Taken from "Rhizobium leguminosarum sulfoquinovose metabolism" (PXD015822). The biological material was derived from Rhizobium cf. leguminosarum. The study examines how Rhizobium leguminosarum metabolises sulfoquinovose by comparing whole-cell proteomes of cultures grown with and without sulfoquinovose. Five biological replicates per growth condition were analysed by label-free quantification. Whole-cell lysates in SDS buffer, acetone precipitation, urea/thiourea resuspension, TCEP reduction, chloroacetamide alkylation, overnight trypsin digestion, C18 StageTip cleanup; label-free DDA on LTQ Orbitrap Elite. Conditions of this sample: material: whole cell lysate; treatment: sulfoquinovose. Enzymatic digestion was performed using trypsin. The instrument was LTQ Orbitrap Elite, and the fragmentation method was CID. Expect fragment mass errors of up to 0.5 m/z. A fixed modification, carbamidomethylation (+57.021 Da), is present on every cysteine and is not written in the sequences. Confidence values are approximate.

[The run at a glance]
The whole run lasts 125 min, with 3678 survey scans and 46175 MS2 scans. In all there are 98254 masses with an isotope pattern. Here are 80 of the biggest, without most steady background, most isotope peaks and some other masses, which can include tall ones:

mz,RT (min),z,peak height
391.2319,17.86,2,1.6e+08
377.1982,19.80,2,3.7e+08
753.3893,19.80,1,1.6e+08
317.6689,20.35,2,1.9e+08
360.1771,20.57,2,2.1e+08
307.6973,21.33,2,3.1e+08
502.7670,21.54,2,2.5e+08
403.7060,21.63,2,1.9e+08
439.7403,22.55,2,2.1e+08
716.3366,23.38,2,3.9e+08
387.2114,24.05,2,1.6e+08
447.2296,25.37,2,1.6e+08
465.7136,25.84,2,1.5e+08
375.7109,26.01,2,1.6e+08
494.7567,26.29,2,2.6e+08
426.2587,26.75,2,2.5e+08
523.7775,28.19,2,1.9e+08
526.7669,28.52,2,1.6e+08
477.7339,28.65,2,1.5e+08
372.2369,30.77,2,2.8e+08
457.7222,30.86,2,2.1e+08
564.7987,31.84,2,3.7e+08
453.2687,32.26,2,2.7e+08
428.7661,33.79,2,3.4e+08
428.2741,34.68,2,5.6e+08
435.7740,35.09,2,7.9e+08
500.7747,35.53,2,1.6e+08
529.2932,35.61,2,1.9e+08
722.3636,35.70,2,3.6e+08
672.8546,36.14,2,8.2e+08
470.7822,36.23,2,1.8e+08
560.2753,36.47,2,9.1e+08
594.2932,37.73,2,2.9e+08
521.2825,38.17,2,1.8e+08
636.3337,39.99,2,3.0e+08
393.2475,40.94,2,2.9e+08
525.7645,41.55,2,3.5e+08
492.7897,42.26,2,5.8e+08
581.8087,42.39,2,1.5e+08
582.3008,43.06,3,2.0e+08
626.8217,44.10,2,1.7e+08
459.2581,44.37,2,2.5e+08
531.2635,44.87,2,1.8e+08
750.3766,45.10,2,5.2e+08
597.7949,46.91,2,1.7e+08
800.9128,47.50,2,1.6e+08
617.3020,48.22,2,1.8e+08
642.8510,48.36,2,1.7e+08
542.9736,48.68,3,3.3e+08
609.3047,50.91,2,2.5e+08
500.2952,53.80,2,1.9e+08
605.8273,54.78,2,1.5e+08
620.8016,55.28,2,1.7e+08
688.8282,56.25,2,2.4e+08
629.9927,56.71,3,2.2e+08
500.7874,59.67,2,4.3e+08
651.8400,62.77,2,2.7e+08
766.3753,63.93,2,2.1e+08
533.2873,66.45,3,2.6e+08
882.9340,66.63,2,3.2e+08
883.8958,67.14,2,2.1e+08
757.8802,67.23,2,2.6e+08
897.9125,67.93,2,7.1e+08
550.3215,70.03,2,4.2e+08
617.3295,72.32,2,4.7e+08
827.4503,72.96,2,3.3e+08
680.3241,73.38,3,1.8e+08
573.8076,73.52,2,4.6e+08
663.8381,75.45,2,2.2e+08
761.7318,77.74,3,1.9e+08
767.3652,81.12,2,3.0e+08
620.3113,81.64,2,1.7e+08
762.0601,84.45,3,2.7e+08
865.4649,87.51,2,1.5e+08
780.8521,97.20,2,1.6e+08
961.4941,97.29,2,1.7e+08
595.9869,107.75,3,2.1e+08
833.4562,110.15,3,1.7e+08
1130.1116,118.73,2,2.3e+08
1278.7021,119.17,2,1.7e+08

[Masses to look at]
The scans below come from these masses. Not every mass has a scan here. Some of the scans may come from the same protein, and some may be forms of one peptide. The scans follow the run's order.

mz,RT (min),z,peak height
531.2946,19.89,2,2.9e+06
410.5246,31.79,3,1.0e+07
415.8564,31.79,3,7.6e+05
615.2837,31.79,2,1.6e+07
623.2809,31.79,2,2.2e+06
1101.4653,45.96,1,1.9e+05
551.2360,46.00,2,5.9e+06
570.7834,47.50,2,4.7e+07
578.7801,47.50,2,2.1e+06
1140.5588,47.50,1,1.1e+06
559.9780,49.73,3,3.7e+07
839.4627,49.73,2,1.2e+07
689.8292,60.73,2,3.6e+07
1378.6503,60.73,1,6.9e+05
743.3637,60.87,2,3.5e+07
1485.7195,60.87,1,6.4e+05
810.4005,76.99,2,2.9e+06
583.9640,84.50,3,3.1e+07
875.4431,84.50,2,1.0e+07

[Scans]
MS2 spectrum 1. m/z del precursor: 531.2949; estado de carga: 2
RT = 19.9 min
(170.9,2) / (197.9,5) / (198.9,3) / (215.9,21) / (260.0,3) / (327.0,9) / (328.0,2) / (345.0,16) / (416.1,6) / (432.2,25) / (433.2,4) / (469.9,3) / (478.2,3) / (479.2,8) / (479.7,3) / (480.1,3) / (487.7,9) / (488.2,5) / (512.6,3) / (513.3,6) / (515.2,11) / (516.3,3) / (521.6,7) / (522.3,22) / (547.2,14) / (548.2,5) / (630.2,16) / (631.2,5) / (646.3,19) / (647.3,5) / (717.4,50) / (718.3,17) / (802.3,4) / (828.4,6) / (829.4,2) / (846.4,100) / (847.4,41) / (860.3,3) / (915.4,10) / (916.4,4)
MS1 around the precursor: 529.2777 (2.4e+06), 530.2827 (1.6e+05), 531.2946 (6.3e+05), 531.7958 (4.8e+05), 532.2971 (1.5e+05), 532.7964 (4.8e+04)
Proposed sequence: SKEAVDTALK (0.99)
Protein: Phasin family protein (HLI17_11380, A0A7Y2W557, Rhizobium laguerreae)
Peak assignments: 197.9 -> b2-H2O; 260.0 -> y2; 327.0 -> b3-H2O; 345.0 -> b3; 416.1 -> b4; 432.2 -> y4; 433.2 -> y4 isotope; 487.7 -> y9++; 515.2 -> b5; 516.3 -> b5 isotope; 522.3 -> precursor-H2O++; 547.2 -> y5; 548.2 -> y5 isotope; 630.2 -> b6; 631.2 -> b6 isotope; 646.3 -> y6; 647.3 -> y6 isotope; 717.4 -> y7; 718.3 -> y7 isotope; 802.3 -> b8; 828.4 -> y8-H2O; 846.4 -> y8; 847.4 -> y8 isotope; 915.4 -> b9; 916.4 -> b9 isotope

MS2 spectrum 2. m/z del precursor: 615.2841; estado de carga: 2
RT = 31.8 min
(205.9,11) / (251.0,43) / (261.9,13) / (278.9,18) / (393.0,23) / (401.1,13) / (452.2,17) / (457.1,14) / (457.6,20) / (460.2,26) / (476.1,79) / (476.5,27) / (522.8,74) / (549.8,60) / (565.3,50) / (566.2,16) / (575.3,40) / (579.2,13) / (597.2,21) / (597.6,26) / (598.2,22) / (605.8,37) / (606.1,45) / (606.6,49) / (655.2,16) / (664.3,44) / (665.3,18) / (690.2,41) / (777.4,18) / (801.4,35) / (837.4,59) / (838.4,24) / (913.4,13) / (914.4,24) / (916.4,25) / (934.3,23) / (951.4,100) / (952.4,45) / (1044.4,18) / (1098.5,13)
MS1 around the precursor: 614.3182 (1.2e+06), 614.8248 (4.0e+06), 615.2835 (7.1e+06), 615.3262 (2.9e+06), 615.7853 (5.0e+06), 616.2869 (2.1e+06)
Proposed sequence: MFNFDDANKK (0.99)
Protein: Phasin family protein (HLI17_11380, A0A7Y2W557, Rhizobium laguerreae)
Peak assignments: 251.0 -> a2; 278.9 -> b2; 393.0 -> b3; 460.2 -> y4; 476.1 -> y8++; 549.8 -> y9++; 575.3 -> y5; 606.6 -> precursor-H2O++; 655.2 -> b5; 690.2 -> y6; 837.4 -> y7; 838.4 -> y7 isotope; 934.3 -> y8-NH3; 951.4 -> y8; 952.4 -> y8 isotope; 1098.5 -> y9

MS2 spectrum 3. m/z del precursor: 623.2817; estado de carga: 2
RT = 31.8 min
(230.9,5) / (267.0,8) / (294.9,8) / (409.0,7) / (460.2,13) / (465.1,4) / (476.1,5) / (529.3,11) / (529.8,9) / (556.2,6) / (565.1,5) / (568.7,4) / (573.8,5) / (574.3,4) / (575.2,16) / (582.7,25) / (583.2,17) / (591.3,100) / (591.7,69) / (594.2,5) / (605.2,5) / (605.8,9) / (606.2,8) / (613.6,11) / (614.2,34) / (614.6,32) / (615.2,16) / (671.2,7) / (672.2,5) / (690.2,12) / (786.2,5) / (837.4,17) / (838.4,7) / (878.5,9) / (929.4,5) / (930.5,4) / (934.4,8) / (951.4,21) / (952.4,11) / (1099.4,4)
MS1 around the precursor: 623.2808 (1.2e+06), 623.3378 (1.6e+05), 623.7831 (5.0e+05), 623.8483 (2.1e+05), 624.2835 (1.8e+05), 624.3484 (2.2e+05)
Compared with scan 2, this peptide measures about 16.00 Da heavier. The peaks in common include that scan's y4, y5, y6, y7, y8 and y8++. Moved by the same mass: scan 2's b2 to 294.9, b3 to 409.0, b5 to 671.2.
Proposed sequence: M[Oxidation]FNFDDANKK (0.99)
Protein: Phasin family protein (HLI17_11380, A0A7Y2W557, Rhizobium laguerreae)
Peak assignments: 267.0 -> a2; 294.9 -> b2; 409.0 -> b3; 460.2 -> y4; 476.1 -> y8++; 556.2 -> b4; 575.2 -> y5; 614.2 -> precursor-H2O++; 671.2 -> b5; 690.2 -> y6; 786.2 -> b6; 837.4 -> y7; 838.4 -> y7 isotope; 934.4 -> y8-NH3; 951.4 -> y8; 952.4 -> y8 isotope; 1099.4 -> b9

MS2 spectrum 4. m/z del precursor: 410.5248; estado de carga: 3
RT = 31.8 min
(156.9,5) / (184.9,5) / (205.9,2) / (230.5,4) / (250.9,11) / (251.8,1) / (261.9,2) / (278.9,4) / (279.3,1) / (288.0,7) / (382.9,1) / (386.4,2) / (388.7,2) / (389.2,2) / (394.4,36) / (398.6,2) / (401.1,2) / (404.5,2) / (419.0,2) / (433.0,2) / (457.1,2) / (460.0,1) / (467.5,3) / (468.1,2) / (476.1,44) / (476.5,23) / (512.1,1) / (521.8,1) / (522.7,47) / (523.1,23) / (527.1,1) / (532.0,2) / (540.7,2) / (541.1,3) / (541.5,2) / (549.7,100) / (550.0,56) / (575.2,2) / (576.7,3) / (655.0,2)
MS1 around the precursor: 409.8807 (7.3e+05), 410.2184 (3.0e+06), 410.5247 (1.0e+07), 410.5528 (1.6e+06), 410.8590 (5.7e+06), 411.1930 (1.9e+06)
The same neutral mass as scan 2, in a different charge state and at about the same time. Shared peaks include scan 2's y5, y8++ and y9++.
Proposed sequence: MFNFDDANKK (0.99)
Protein: Phasin family protein (HLI17_11380, A0A7Y2W557, Rhizobium laguerreae)
Peak assignments: 230.5 -> y4++; 250.9 -> a2; 288.0 -> y5++; 476.1 -> y8++; 523.1 -> b4-NH3; 549.7 -> y9++; 575.2 -> y5

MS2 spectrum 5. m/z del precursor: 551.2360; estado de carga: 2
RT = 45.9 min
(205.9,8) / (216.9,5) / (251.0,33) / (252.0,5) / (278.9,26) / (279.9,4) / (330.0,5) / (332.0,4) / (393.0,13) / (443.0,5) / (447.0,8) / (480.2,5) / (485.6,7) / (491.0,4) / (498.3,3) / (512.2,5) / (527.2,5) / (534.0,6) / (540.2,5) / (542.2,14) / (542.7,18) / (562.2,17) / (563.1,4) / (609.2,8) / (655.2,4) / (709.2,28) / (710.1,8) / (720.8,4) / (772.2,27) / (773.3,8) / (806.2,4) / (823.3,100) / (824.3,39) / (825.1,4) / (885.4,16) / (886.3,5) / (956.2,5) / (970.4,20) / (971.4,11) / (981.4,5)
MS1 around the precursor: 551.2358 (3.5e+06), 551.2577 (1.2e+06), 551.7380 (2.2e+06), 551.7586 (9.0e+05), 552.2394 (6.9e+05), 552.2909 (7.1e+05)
Relative to scan 2, the neutral mass is about 128.10 Da lighter. Shared peaks include that scan's b2, b3 and b5. Moved by the same mass: that scan's y4 to 332.0 (y3 here), y5 to 447.0 (y4 here), y6 to 562.2 (y5 here), y7 to 709.2 (y6 here), y8 to 823.3 (y7 here).
Proposed sequence: MFNFDDANK (0.99)
Protein: Phasin family protein (HLI17_11380, A0A7Y2W557, Rhizobium laguerreae)
Peak assignments: 251.0 -> a2; 278.9 -> b2; 332.0 -> y3; 393.0 -> b3; 447.0 -> y4; 485.6 -> y8++; 512.2 -> a4; 540.2 -> b4; 542.2 -> precursor-H2O++; 562.2 -> y5; 563.1 -> y5 isotope; 655.2 -> b5; 709.2 -> y6; 710.1 -> y6 isotope; 806.2 -> y7-NH3; 823.3 -> y7; 824.3 -> y7 isotope; 970.4 -> y8; 971.4 -> y8 isotope

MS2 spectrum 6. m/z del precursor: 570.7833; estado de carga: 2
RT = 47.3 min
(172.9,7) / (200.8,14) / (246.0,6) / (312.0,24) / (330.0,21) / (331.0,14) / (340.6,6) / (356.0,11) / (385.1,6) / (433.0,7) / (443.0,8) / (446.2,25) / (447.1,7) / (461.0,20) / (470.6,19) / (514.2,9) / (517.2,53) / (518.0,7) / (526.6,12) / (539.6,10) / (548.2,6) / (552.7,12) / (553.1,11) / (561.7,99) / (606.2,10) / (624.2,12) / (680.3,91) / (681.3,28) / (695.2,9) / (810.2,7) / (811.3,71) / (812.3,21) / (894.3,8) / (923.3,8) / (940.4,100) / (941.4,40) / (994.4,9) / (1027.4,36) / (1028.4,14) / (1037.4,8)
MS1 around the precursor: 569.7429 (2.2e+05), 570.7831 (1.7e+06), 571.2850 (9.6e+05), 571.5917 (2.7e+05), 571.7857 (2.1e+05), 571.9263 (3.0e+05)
Proposed sequence: LSEMYADLAK (0.99)
Protein: Phasin family protein (HLI17_11380, A0A7Y2W557, Rhizobium laguerreae)
Peak assignments: 172.9 -> a2; 312.0 -> b3-H2O; 330.0 -> b3; 340.6 -> y6++; 433.0 -> a4; 443.0 -> b4-H2O; 446.2 -> y4; 447.1 -> y4 isotope; 461.0 -> b4; 470.6 -> y8++; 514.2 -> y9++; 517.2 -> y5; 518.0 -> y5 isotope; 561.7 -> precursor-H2O++; 606.2 -> b5-H2O; 624.2 -> b5; 680.3 -> y6; 681.3 -> y6 isotope; 695.2 -> b6; 810.2 -> b7; 811.3 -> y7; 812.3 -> y7 isotope; 940.4 -> y8; 941.4 -> y8 isotope; 994.4 -> b9; 1027.4 -> y9; 1028.4 -> y9 isotope

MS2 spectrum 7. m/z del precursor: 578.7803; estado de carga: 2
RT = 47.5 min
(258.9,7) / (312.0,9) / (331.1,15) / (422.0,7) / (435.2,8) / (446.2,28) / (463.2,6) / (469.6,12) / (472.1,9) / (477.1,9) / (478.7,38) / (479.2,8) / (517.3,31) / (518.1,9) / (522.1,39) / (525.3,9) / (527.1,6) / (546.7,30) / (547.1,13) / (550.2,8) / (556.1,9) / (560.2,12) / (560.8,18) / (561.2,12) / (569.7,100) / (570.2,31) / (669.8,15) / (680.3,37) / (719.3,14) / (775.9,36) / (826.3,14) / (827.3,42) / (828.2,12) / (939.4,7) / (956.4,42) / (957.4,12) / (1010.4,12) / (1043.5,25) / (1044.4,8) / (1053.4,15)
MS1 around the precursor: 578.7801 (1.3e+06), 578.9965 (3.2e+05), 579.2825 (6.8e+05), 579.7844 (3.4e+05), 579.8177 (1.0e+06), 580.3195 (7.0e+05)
Relative to scan 6, this peptide measures about 15.99 Da heavier. Recurring here: scan 6's y4, y5 and y6. Shifted by that mass: that scan's b4 to 477.1, b7 to 826.3, b9 to 1010.4, y7 to 827.3, y8 to 956.4.
Proposed sequence: LSEM[Oxidation]YADLAK (0.99)
Protein: Phasin family protein (HLI17_11380, A0A7Y2W557, Rhizobium laguerreae)
Peak assignments: 312.0 -> b3-H2O; 331.1 -> y3; 446.2 -> y4; 477.1 -> b4; 478.7 -> y8++; 517.3 -> y5; 518.1 -> y5 isotope; 522.1 -> y9++; 569.7 -> precursor-H2O++; 680.3 -> y6; 826.3 -> b7; 827.3 -> y7; 828.2 -> y7 isotope; 956.4 -> y8; 957.4 -> y8 isotope; 1010.4 -> b9; 1043.5 -> y9; 1044.4 -> y9 isotope

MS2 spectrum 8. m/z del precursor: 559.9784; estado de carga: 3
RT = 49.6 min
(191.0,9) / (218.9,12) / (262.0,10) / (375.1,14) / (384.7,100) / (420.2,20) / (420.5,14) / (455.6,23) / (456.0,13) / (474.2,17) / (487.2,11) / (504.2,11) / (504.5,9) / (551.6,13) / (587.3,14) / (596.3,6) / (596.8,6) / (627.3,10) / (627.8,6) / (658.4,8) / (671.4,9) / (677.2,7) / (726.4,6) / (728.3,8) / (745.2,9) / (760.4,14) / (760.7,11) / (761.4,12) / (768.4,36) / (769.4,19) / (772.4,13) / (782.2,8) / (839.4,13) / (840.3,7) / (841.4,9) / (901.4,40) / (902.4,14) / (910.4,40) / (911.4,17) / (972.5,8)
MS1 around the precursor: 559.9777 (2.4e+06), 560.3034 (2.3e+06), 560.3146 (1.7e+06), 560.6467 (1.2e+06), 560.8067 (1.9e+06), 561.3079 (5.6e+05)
Proposed sequence: SAYKPYEAPIAAAVVK (0.90)
Protein: Phasin family protein (HLI17_11380, A0A7Y2W557, Rhizobium laguerreae)
Peak assignments: 384.7 -> y8++; 420.2 -> y9++ or b7++; 455.6 -> b8++; 487.2 -> y5; 504.2 -> b9++; 587.3 -> b11-H2O++; 596.3 -> b11++; 658.4 -> b13-H2O++; 671.4 -> y7; 760.4 -> y14++; 768.4 -> y8; 769.4 -> y8 isotope; 839.4 -> y9; 840.3 -> y9 isotope; 910.4 -> b8; 911.4 -> b8 isotope

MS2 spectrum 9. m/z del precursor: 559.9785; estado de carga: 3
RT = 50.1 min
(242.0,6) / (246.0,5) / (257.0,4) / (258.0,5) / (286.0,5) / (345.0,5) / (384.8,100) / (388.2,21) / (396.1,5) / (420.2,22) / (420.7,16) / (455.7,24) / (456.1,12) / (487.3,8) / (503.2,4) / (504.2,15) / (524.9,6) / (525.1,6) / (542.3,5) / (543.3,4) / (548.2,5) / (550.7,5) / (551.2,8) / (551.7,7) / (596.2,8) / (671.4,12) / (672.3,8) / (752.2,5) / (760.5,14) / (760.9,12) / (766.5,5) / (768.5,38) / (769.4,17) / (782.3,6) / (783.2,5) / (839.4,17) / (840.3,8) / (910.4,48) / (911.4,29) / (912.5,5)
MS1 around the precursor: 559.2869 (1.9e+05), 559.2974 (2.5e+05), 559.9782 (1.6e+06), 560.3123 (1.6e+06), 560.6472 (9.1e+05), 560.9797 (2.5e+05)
Same precursor as scan 8. Recurring here: scan 8's b8++, b9++, b11++, y5, y7, y8, y8++ and y14++.
Proposed sequence: SAYKPYEAPIAAAVVK (0.99)
Protein: Phasin family protein (HLI17_11380, A0A7Y2W557, Rhizobium laguerreae)
Peak assignments: 246.0 -> y2; 384.8 -> y8++; 420.2 -> y9++ or b7++; 455.7 -> b8++; 487.3 -> y5; 504.2 -> b9++; 551.7 -> b10-H2O++; 596.2 -> b11++; 671.4 -> y7; 760.5 -> y14++; 766.5 -> b15++; 768.5 -> y8; 769.4 -> y8 isotope; 839.4 -> b7; 840.3 -> b7 isotope; 910.4 -> b8; 911.4 -> b8 isotope

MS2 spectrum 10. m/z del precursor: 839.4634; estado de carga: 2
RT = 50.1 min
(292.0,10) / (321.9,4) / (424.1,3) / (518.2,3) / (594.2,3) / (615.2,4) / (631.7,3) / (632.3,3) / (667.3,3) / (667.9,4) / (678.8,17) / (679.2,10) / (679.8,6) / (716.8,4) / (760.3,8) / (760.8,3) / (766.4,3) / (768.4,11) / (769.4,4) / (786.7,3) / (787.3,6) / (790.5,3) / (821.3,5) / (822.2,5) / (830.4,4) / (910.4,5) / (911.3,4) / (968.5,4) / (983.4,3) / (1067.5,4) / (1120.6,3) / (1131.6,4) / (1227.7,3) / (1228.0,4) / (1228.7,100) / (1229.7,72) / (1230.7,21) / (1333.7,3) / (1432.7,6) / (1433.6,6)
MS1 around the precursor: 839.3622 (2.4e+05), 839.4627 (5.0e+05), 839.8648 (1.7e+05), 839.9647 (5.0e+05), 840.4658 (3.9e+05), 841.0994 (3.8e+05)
The same neutral mass as scan 8, in a different charge state. Recurring here: that scan's b8, y8 and y14++.
Proposed sequence: SAYKPYEAPIAAAVVK (0.99)
Protein: Phasin family protein (HLI17_11380, A0A7Y2W557, Rhizobium laguerreae)
Peak assignments: 321.9 -> b3; 678.8 -> y13++; 760.3 -> y14++; 768.4 -> y8; 769.4 -> y8 isotope; 821.3 -> b7-H2O; 822.2 -> b7-NH3; 830.4 -> precursor-H2O++; 910.4 -> b8; 968.5 -> y10; 1120.6 -> b10; 1131.6 -> y11; 1228.7 -> y12; 1229.7 -> y12 isotope; 1333.7 -> b13; 1432.7 -> b14; 1433.6 -> b14 isotope

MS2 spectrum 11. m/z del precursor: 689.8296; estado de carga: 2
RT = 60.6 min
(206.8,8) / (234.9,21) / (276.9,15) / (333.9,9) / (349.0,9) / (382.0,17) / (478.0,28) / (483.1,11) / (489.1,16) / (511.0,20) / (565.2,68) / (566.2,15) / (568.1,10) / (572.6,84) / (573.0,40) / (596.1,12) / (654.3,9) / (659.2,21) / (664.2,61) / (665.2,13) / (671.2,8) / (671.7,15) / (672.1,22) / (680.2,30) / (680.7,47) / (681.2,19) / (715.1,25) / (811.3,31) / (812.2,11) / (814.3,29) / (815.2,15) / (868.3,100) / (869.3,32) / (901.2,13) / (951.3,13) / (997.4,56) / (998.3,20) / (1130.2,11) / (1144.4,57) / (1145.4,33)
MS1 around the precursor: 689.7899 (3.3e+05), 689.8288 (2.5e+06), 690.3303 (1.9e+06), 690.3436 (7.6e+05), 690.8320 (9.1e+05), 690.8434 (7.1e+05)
Proposed sequence: AYFEGFVSETTK (0.99)
Protein: Phasin family protein (HLI17_11380, A0A7Y2W557, Rhizobium laguerreae)
Peak assignments: 206.8 -> a2; 234.9 -> b2; 349.0 -> y3; 382.0 -> b3; 478.0 -> y4; 483.1 -> a4; 511.0 -> b4; 565.2 -> y5; 566.2 -> y5 isotope; 568.1 -> b5; 572.6 -> y10++; 654.3 -> y11++; 664.2 -> y6; 665.2 -> y6 isotope; 680.7 -> precursor-H2O++; 715.1 -> b6; 811.3 -> y7; 812.2 -> y7 isotope; 814.3 -> b7; 815.2 -> b7 isotope; 868.3 -> y8; 869.3 -> y8 isotope; 901.2 -> b8; 997.4 -> y9; 998.3 -> y9 isotope; 1144.4 -> y10; 1145.4 -> y10 isotope

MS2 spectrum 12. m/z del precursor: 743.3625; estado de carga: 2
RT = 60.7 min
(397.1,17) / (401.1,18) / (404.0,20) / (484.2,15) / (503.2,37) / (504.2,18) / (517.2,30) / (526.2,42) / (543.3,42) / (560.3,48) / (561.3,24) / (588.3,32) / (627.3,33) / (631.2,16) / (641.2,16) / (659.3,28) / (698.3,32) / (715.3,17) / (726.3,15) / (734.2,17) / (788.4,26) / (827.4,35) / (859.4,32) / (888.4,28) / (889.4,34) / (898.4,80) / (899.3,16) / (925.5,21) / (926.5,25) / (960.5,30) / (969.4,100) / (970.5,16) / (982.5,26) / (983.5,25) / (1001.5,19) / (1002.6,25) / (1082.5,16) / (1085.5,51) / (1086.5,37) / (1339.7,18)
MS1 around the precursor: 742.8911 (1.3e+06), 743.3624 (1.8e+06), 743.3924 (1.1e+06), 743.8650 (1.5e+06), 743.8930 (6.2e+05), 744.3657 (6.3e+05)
Proposed sequence: GFQAIAAEATEYSK (0.99)
Protein: Phasin family protein (HLI17_11380, A0A7Y2W557, Rhizobium laguerreae)
Peak assignments: 397.1 -> y3; 404.0 -> b4; 517.2 -> b5; 526.2 -> y4; 560.3 -> a6; 588.3 -> b6; 627.3 -> y5; 641.2 -> y12++ or b7-H2O; 659.3 -> b7; 698.3 -> y6; 715.3 -> y13++; 734.2 -> precursor-H2O++; 788.4 -> b8; 827.4 -> y7; 859.4 -> b9; 898.4 -> y8; 899.3 -> y8 isotope; 960.5 -> b10; 969.4 -> y9; 970.5 -> y9 isotope; 1082.5 -> y10; 1339.7 -> b13

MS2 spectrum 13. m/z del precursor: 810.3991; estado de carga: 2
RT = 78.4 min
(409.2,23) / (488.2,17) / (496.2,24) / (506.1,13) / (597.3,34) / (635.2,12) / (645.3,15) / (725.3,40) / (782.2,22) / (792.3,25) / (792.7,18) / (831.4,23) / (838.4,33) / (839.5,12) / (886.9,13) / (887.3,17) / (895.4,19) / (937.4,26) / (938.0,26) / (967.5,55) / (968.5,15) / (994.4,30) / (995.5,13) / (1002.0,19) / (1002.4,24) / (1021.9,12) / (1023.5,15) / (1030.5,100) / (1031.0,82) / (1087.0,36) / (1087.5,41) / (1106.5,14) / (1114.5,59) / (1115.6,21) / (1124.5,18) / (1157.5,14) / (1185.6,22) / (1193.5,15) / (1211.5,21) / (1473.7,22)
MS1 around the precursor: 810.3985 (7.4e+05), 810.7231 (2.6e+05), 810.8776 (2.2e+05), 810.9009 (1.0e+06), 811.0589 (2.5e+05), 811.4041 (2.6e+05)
Proposed sequence: SFEAAFELQTSYVK (0.99)
Protein: Phasin family protein (HLI17_11380, A0A7Y2W557, Rhizobium laguerreae)
Peak assignments: 409.2 -> y3; 488.2 -> b5-H2O; 496.2 -> y4; 506.1 -> b5; 597.3 -> y5; 635.2 -> b6-H2O; 725.3 -> y6; 782.2 -> b7; 838.4 -> y7; 839.5 -> y7 isotope; 895.4 -> b8; 967.5 -> y8; 968.5 -> y8 isotope; 1023.5 -> b9; 1106.5 -> b10-H2O; 1114.5 -> y9; 1115.6 -> y9 isotope; 1124.5 -> b10; 1185.6 -> y10; 1193.5 -> b11-H2O; 1211.5 -> b11; 1473.7 -> b13

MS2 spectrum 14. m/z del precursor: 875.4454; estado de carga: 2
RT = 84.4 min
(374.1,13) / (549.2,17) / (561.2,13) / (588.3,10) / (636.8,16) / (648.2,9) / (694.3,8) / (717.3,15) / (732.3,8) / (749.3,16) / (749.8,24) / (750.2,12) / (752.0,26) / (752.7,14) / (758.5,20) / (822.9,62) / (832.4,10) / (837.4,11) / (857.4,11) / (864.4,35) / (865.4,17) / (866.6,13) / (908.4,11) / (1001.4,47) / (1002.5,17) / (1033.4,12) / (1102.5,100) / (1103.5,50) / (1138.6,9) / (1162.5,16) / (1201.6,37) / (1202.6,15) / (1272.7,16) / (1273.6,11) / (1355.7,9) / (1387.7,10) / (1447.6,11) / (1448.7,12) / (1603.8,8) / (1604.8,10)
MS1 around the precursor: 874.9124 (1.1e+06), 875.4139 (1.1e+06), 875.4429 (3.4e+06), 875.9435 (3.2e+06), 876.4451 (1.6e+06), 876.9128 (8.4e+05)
Proposed sequence: SFQDAVTHFETLAGVK (0.99)
Protein: Phasin family protein (HLI17_11380, A0A7Y2W557, Rhizobium laguerreae)
Peak assignments: 374.1 -> y4; 549.2 -> b5; 588.3 -> y6; 636.8 -> y12++; 648.2 -> b6; 694.3 -> y13++; 717.3 -> y7; 732.3 -> b7-NH3; 749.3 -> b7; 758.5 -> y14++; 822.9 -> y15-H2O++; 832.4 -> y15++; 864.4 -> y8; 865.4 -> y8 isotope; 1001.4 -> y9; 1002.5 -> y9 isotope; 1033.4 -> b9; 1102.5 -> y10; 1103.5 -> y10 isotope; 1162.5 -> b10; 1201.6 -> y11; 1202.6 -> y11 isotope; 1272.7 -> y12; 1273.6 -> y12 isotope; 1387.7 -> y13; 1447.6 -> b13; 1603.8 -> b15; 1604.8 -> b15 isotope

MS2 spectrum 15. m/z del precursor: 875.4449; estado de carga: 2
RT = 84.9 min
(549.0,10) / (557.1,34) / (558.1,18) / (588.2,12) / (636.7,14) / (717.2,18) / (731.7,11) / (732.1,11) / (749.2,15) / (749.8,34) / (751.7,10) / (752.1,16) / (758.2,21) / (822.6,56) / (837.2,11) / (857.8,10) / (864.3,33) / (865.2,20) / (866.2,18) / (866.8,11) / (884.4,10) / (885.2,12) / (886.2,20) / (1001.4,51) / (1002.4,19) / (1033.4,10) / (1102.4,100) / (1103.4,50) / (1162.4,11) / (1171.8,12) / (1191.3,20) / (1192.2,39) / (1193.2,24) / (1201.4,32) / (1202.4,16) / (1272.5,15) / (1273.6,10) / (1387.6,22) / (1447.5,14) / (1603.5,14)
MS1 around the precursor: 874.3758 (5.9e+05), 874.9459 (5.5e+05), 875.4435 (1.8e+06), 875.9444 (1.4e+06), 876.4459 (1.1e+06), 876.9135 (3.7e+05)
Same precursor as scan 14. The peaks in common include that scan's y8, y9, y10, y11, y12, y12++, y13 and y14++.
Proposed sequence: SFQDAVTHFETLAGVK (0.99)
Protein: Phasin family protein (HLI17_11380, A0A7Y2W557, Rhizobium laguerreae)
Peak assignments: 549.0 -> b5; 588.2 -> y6; 636.7 -> y12++; 717.2 -> y7; 732.1 -> b7-NH3; 749.2 -> b7; 758.2 -> y14++; 864.3 -> y8; 865.2 -> y8 isotope; 886.2 -> b8; 1001.4 -> y9; 1002.4 -> y9 isotope; 1033.4 -> b9; 1102.4 -> y10; 1103.4 -> y10 isotope; 1162.4 -> b10; 1201.4 -> y11; 1202.4 -> y11 isotope; 1272.5 -> y12; 1273.6 -> y12 isotope; 1387.6 -> y13; 1447.5 -> b13; 1603.5 -> b15

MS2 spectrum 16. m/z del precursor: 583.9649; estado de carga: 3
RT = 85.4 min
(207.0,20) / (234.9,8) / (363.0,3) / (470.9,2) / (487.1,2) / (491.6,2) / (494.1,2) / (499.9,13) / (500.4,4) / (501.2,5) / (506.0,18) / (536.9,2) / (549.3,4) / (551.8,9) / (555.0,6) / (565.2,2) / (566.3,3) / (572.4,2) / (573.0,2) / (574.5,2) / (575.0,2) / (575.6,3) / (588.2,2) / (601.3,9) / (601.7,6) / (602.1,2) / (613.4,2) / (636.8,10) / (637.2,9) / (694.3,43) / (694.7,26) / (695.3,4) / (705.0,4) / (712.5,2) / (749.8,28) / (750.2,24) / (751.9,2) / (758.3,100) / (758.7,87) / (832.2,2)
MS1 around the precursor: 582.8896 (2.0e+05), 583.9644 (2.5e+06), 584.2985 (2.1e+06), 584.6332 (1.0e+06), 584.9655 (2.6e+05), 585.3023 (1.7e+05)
The same neutral mass as scan 15, in a different charge state and at about the same time. Recurring here: scan 15's b5, y6, y12++ and y14++.
Proposed sequence: SFQDAVTHFETLAGVK (0.99)
Protein: Phasin family protein (HLI17_11380, A0A7Y2W557, Rhizobium laguerreae)
Peak assignments: 207.0 -> a2; 234.9 -> b2; 363.0 -> b3; 506.0 -> y14+++; 549.3 -> b5; 551.8 -> y10++; 588.2 -> y6; 601.3 -> y11++; 636.8 -> y12++; 694.3 -> y13++; 749.8 -> y14-H2O++ or y14-NH3++; 758.3 -> y14++

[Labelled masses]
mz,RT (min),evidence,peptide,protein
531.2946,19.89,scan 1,SKEAVDTALK,Phasin family protein (A0A7Y2W557)
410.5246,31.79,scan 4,MFNFDDANKK,Phasin family protein (A0A7Y2W557)
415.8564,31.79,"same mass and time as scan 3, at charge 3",M[Oxidation]FNFDDANKK,Phasin family protein (A0A7Y2W557)
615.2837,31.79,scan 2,MFNFDDANKK,Phasin family protein (A0A7Y2W557)
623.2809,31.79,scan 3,M[Oxidation]FNFDDANKK,Phasin family protein (A0A7Y2W557)
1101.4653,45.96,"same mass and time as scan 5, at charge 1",MFNFDDANK,Phasin family protein (A0A7Y2W557)
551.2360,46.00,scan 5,MFNFDDANK,Phasin family protein (A0A7Y2W557)
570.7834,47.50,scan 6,LSEMYADLAK,Phasin family protein (A0A7Y2W557)
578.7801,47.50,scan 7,LSEM[Oxidation]YADLAK,Phasin family protein (A0A7Y2W557)
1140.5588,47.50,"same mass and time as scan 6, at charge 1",LSEMYADLAK,Phasin family protein (A0A7Y2W557)
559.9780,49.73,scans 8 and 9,SAYKPYEAPIAAAVVK,Phasin family protein (A0A7Y2W557)
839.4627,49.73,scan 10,SAYKPYEAPIAAAVVK,Phasin family protein (A0A7Y2W557)
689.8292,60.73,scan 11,AYFEGFVSETTK,Phasin family protein (A0A7Y2W557)
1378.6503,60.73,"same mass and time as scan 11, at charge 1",AYFEGFVSETTK,Phasin family protein (A0A7Y2W557)
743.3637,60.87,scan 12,GFQAIAAEATEYSK,Phasin family protein (A0A7Y2W557)
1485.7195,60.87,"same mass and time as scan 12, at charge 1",GFQAIAAEATEYSK,Phasin family protein (A0A7Y2W557)
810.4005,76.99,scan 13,SFEAAFELQTSYVK,Phasin family protein (A0A7Y2W557)
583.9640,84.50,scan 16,SFQDAVTHFETLAGVK,Phasin family protein (A0A7Y2W557)
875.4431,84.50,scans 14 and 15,SFQDAVTHFETLAGVK,Phasin family protein (A0A7Y2W557)

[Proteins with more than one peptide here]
- Scans 1, 2, 3, 4, 5, 6, 7, 8, 9, 10, 11, 12, 13, 14, 15 and 16: 9 peptides of Phasin family protein (HLI17_11380, A0A7Y2W557, Rhizobium laguerreae). These scans cover residues 1-20, 28-41 and 43-110 of its 124 residues.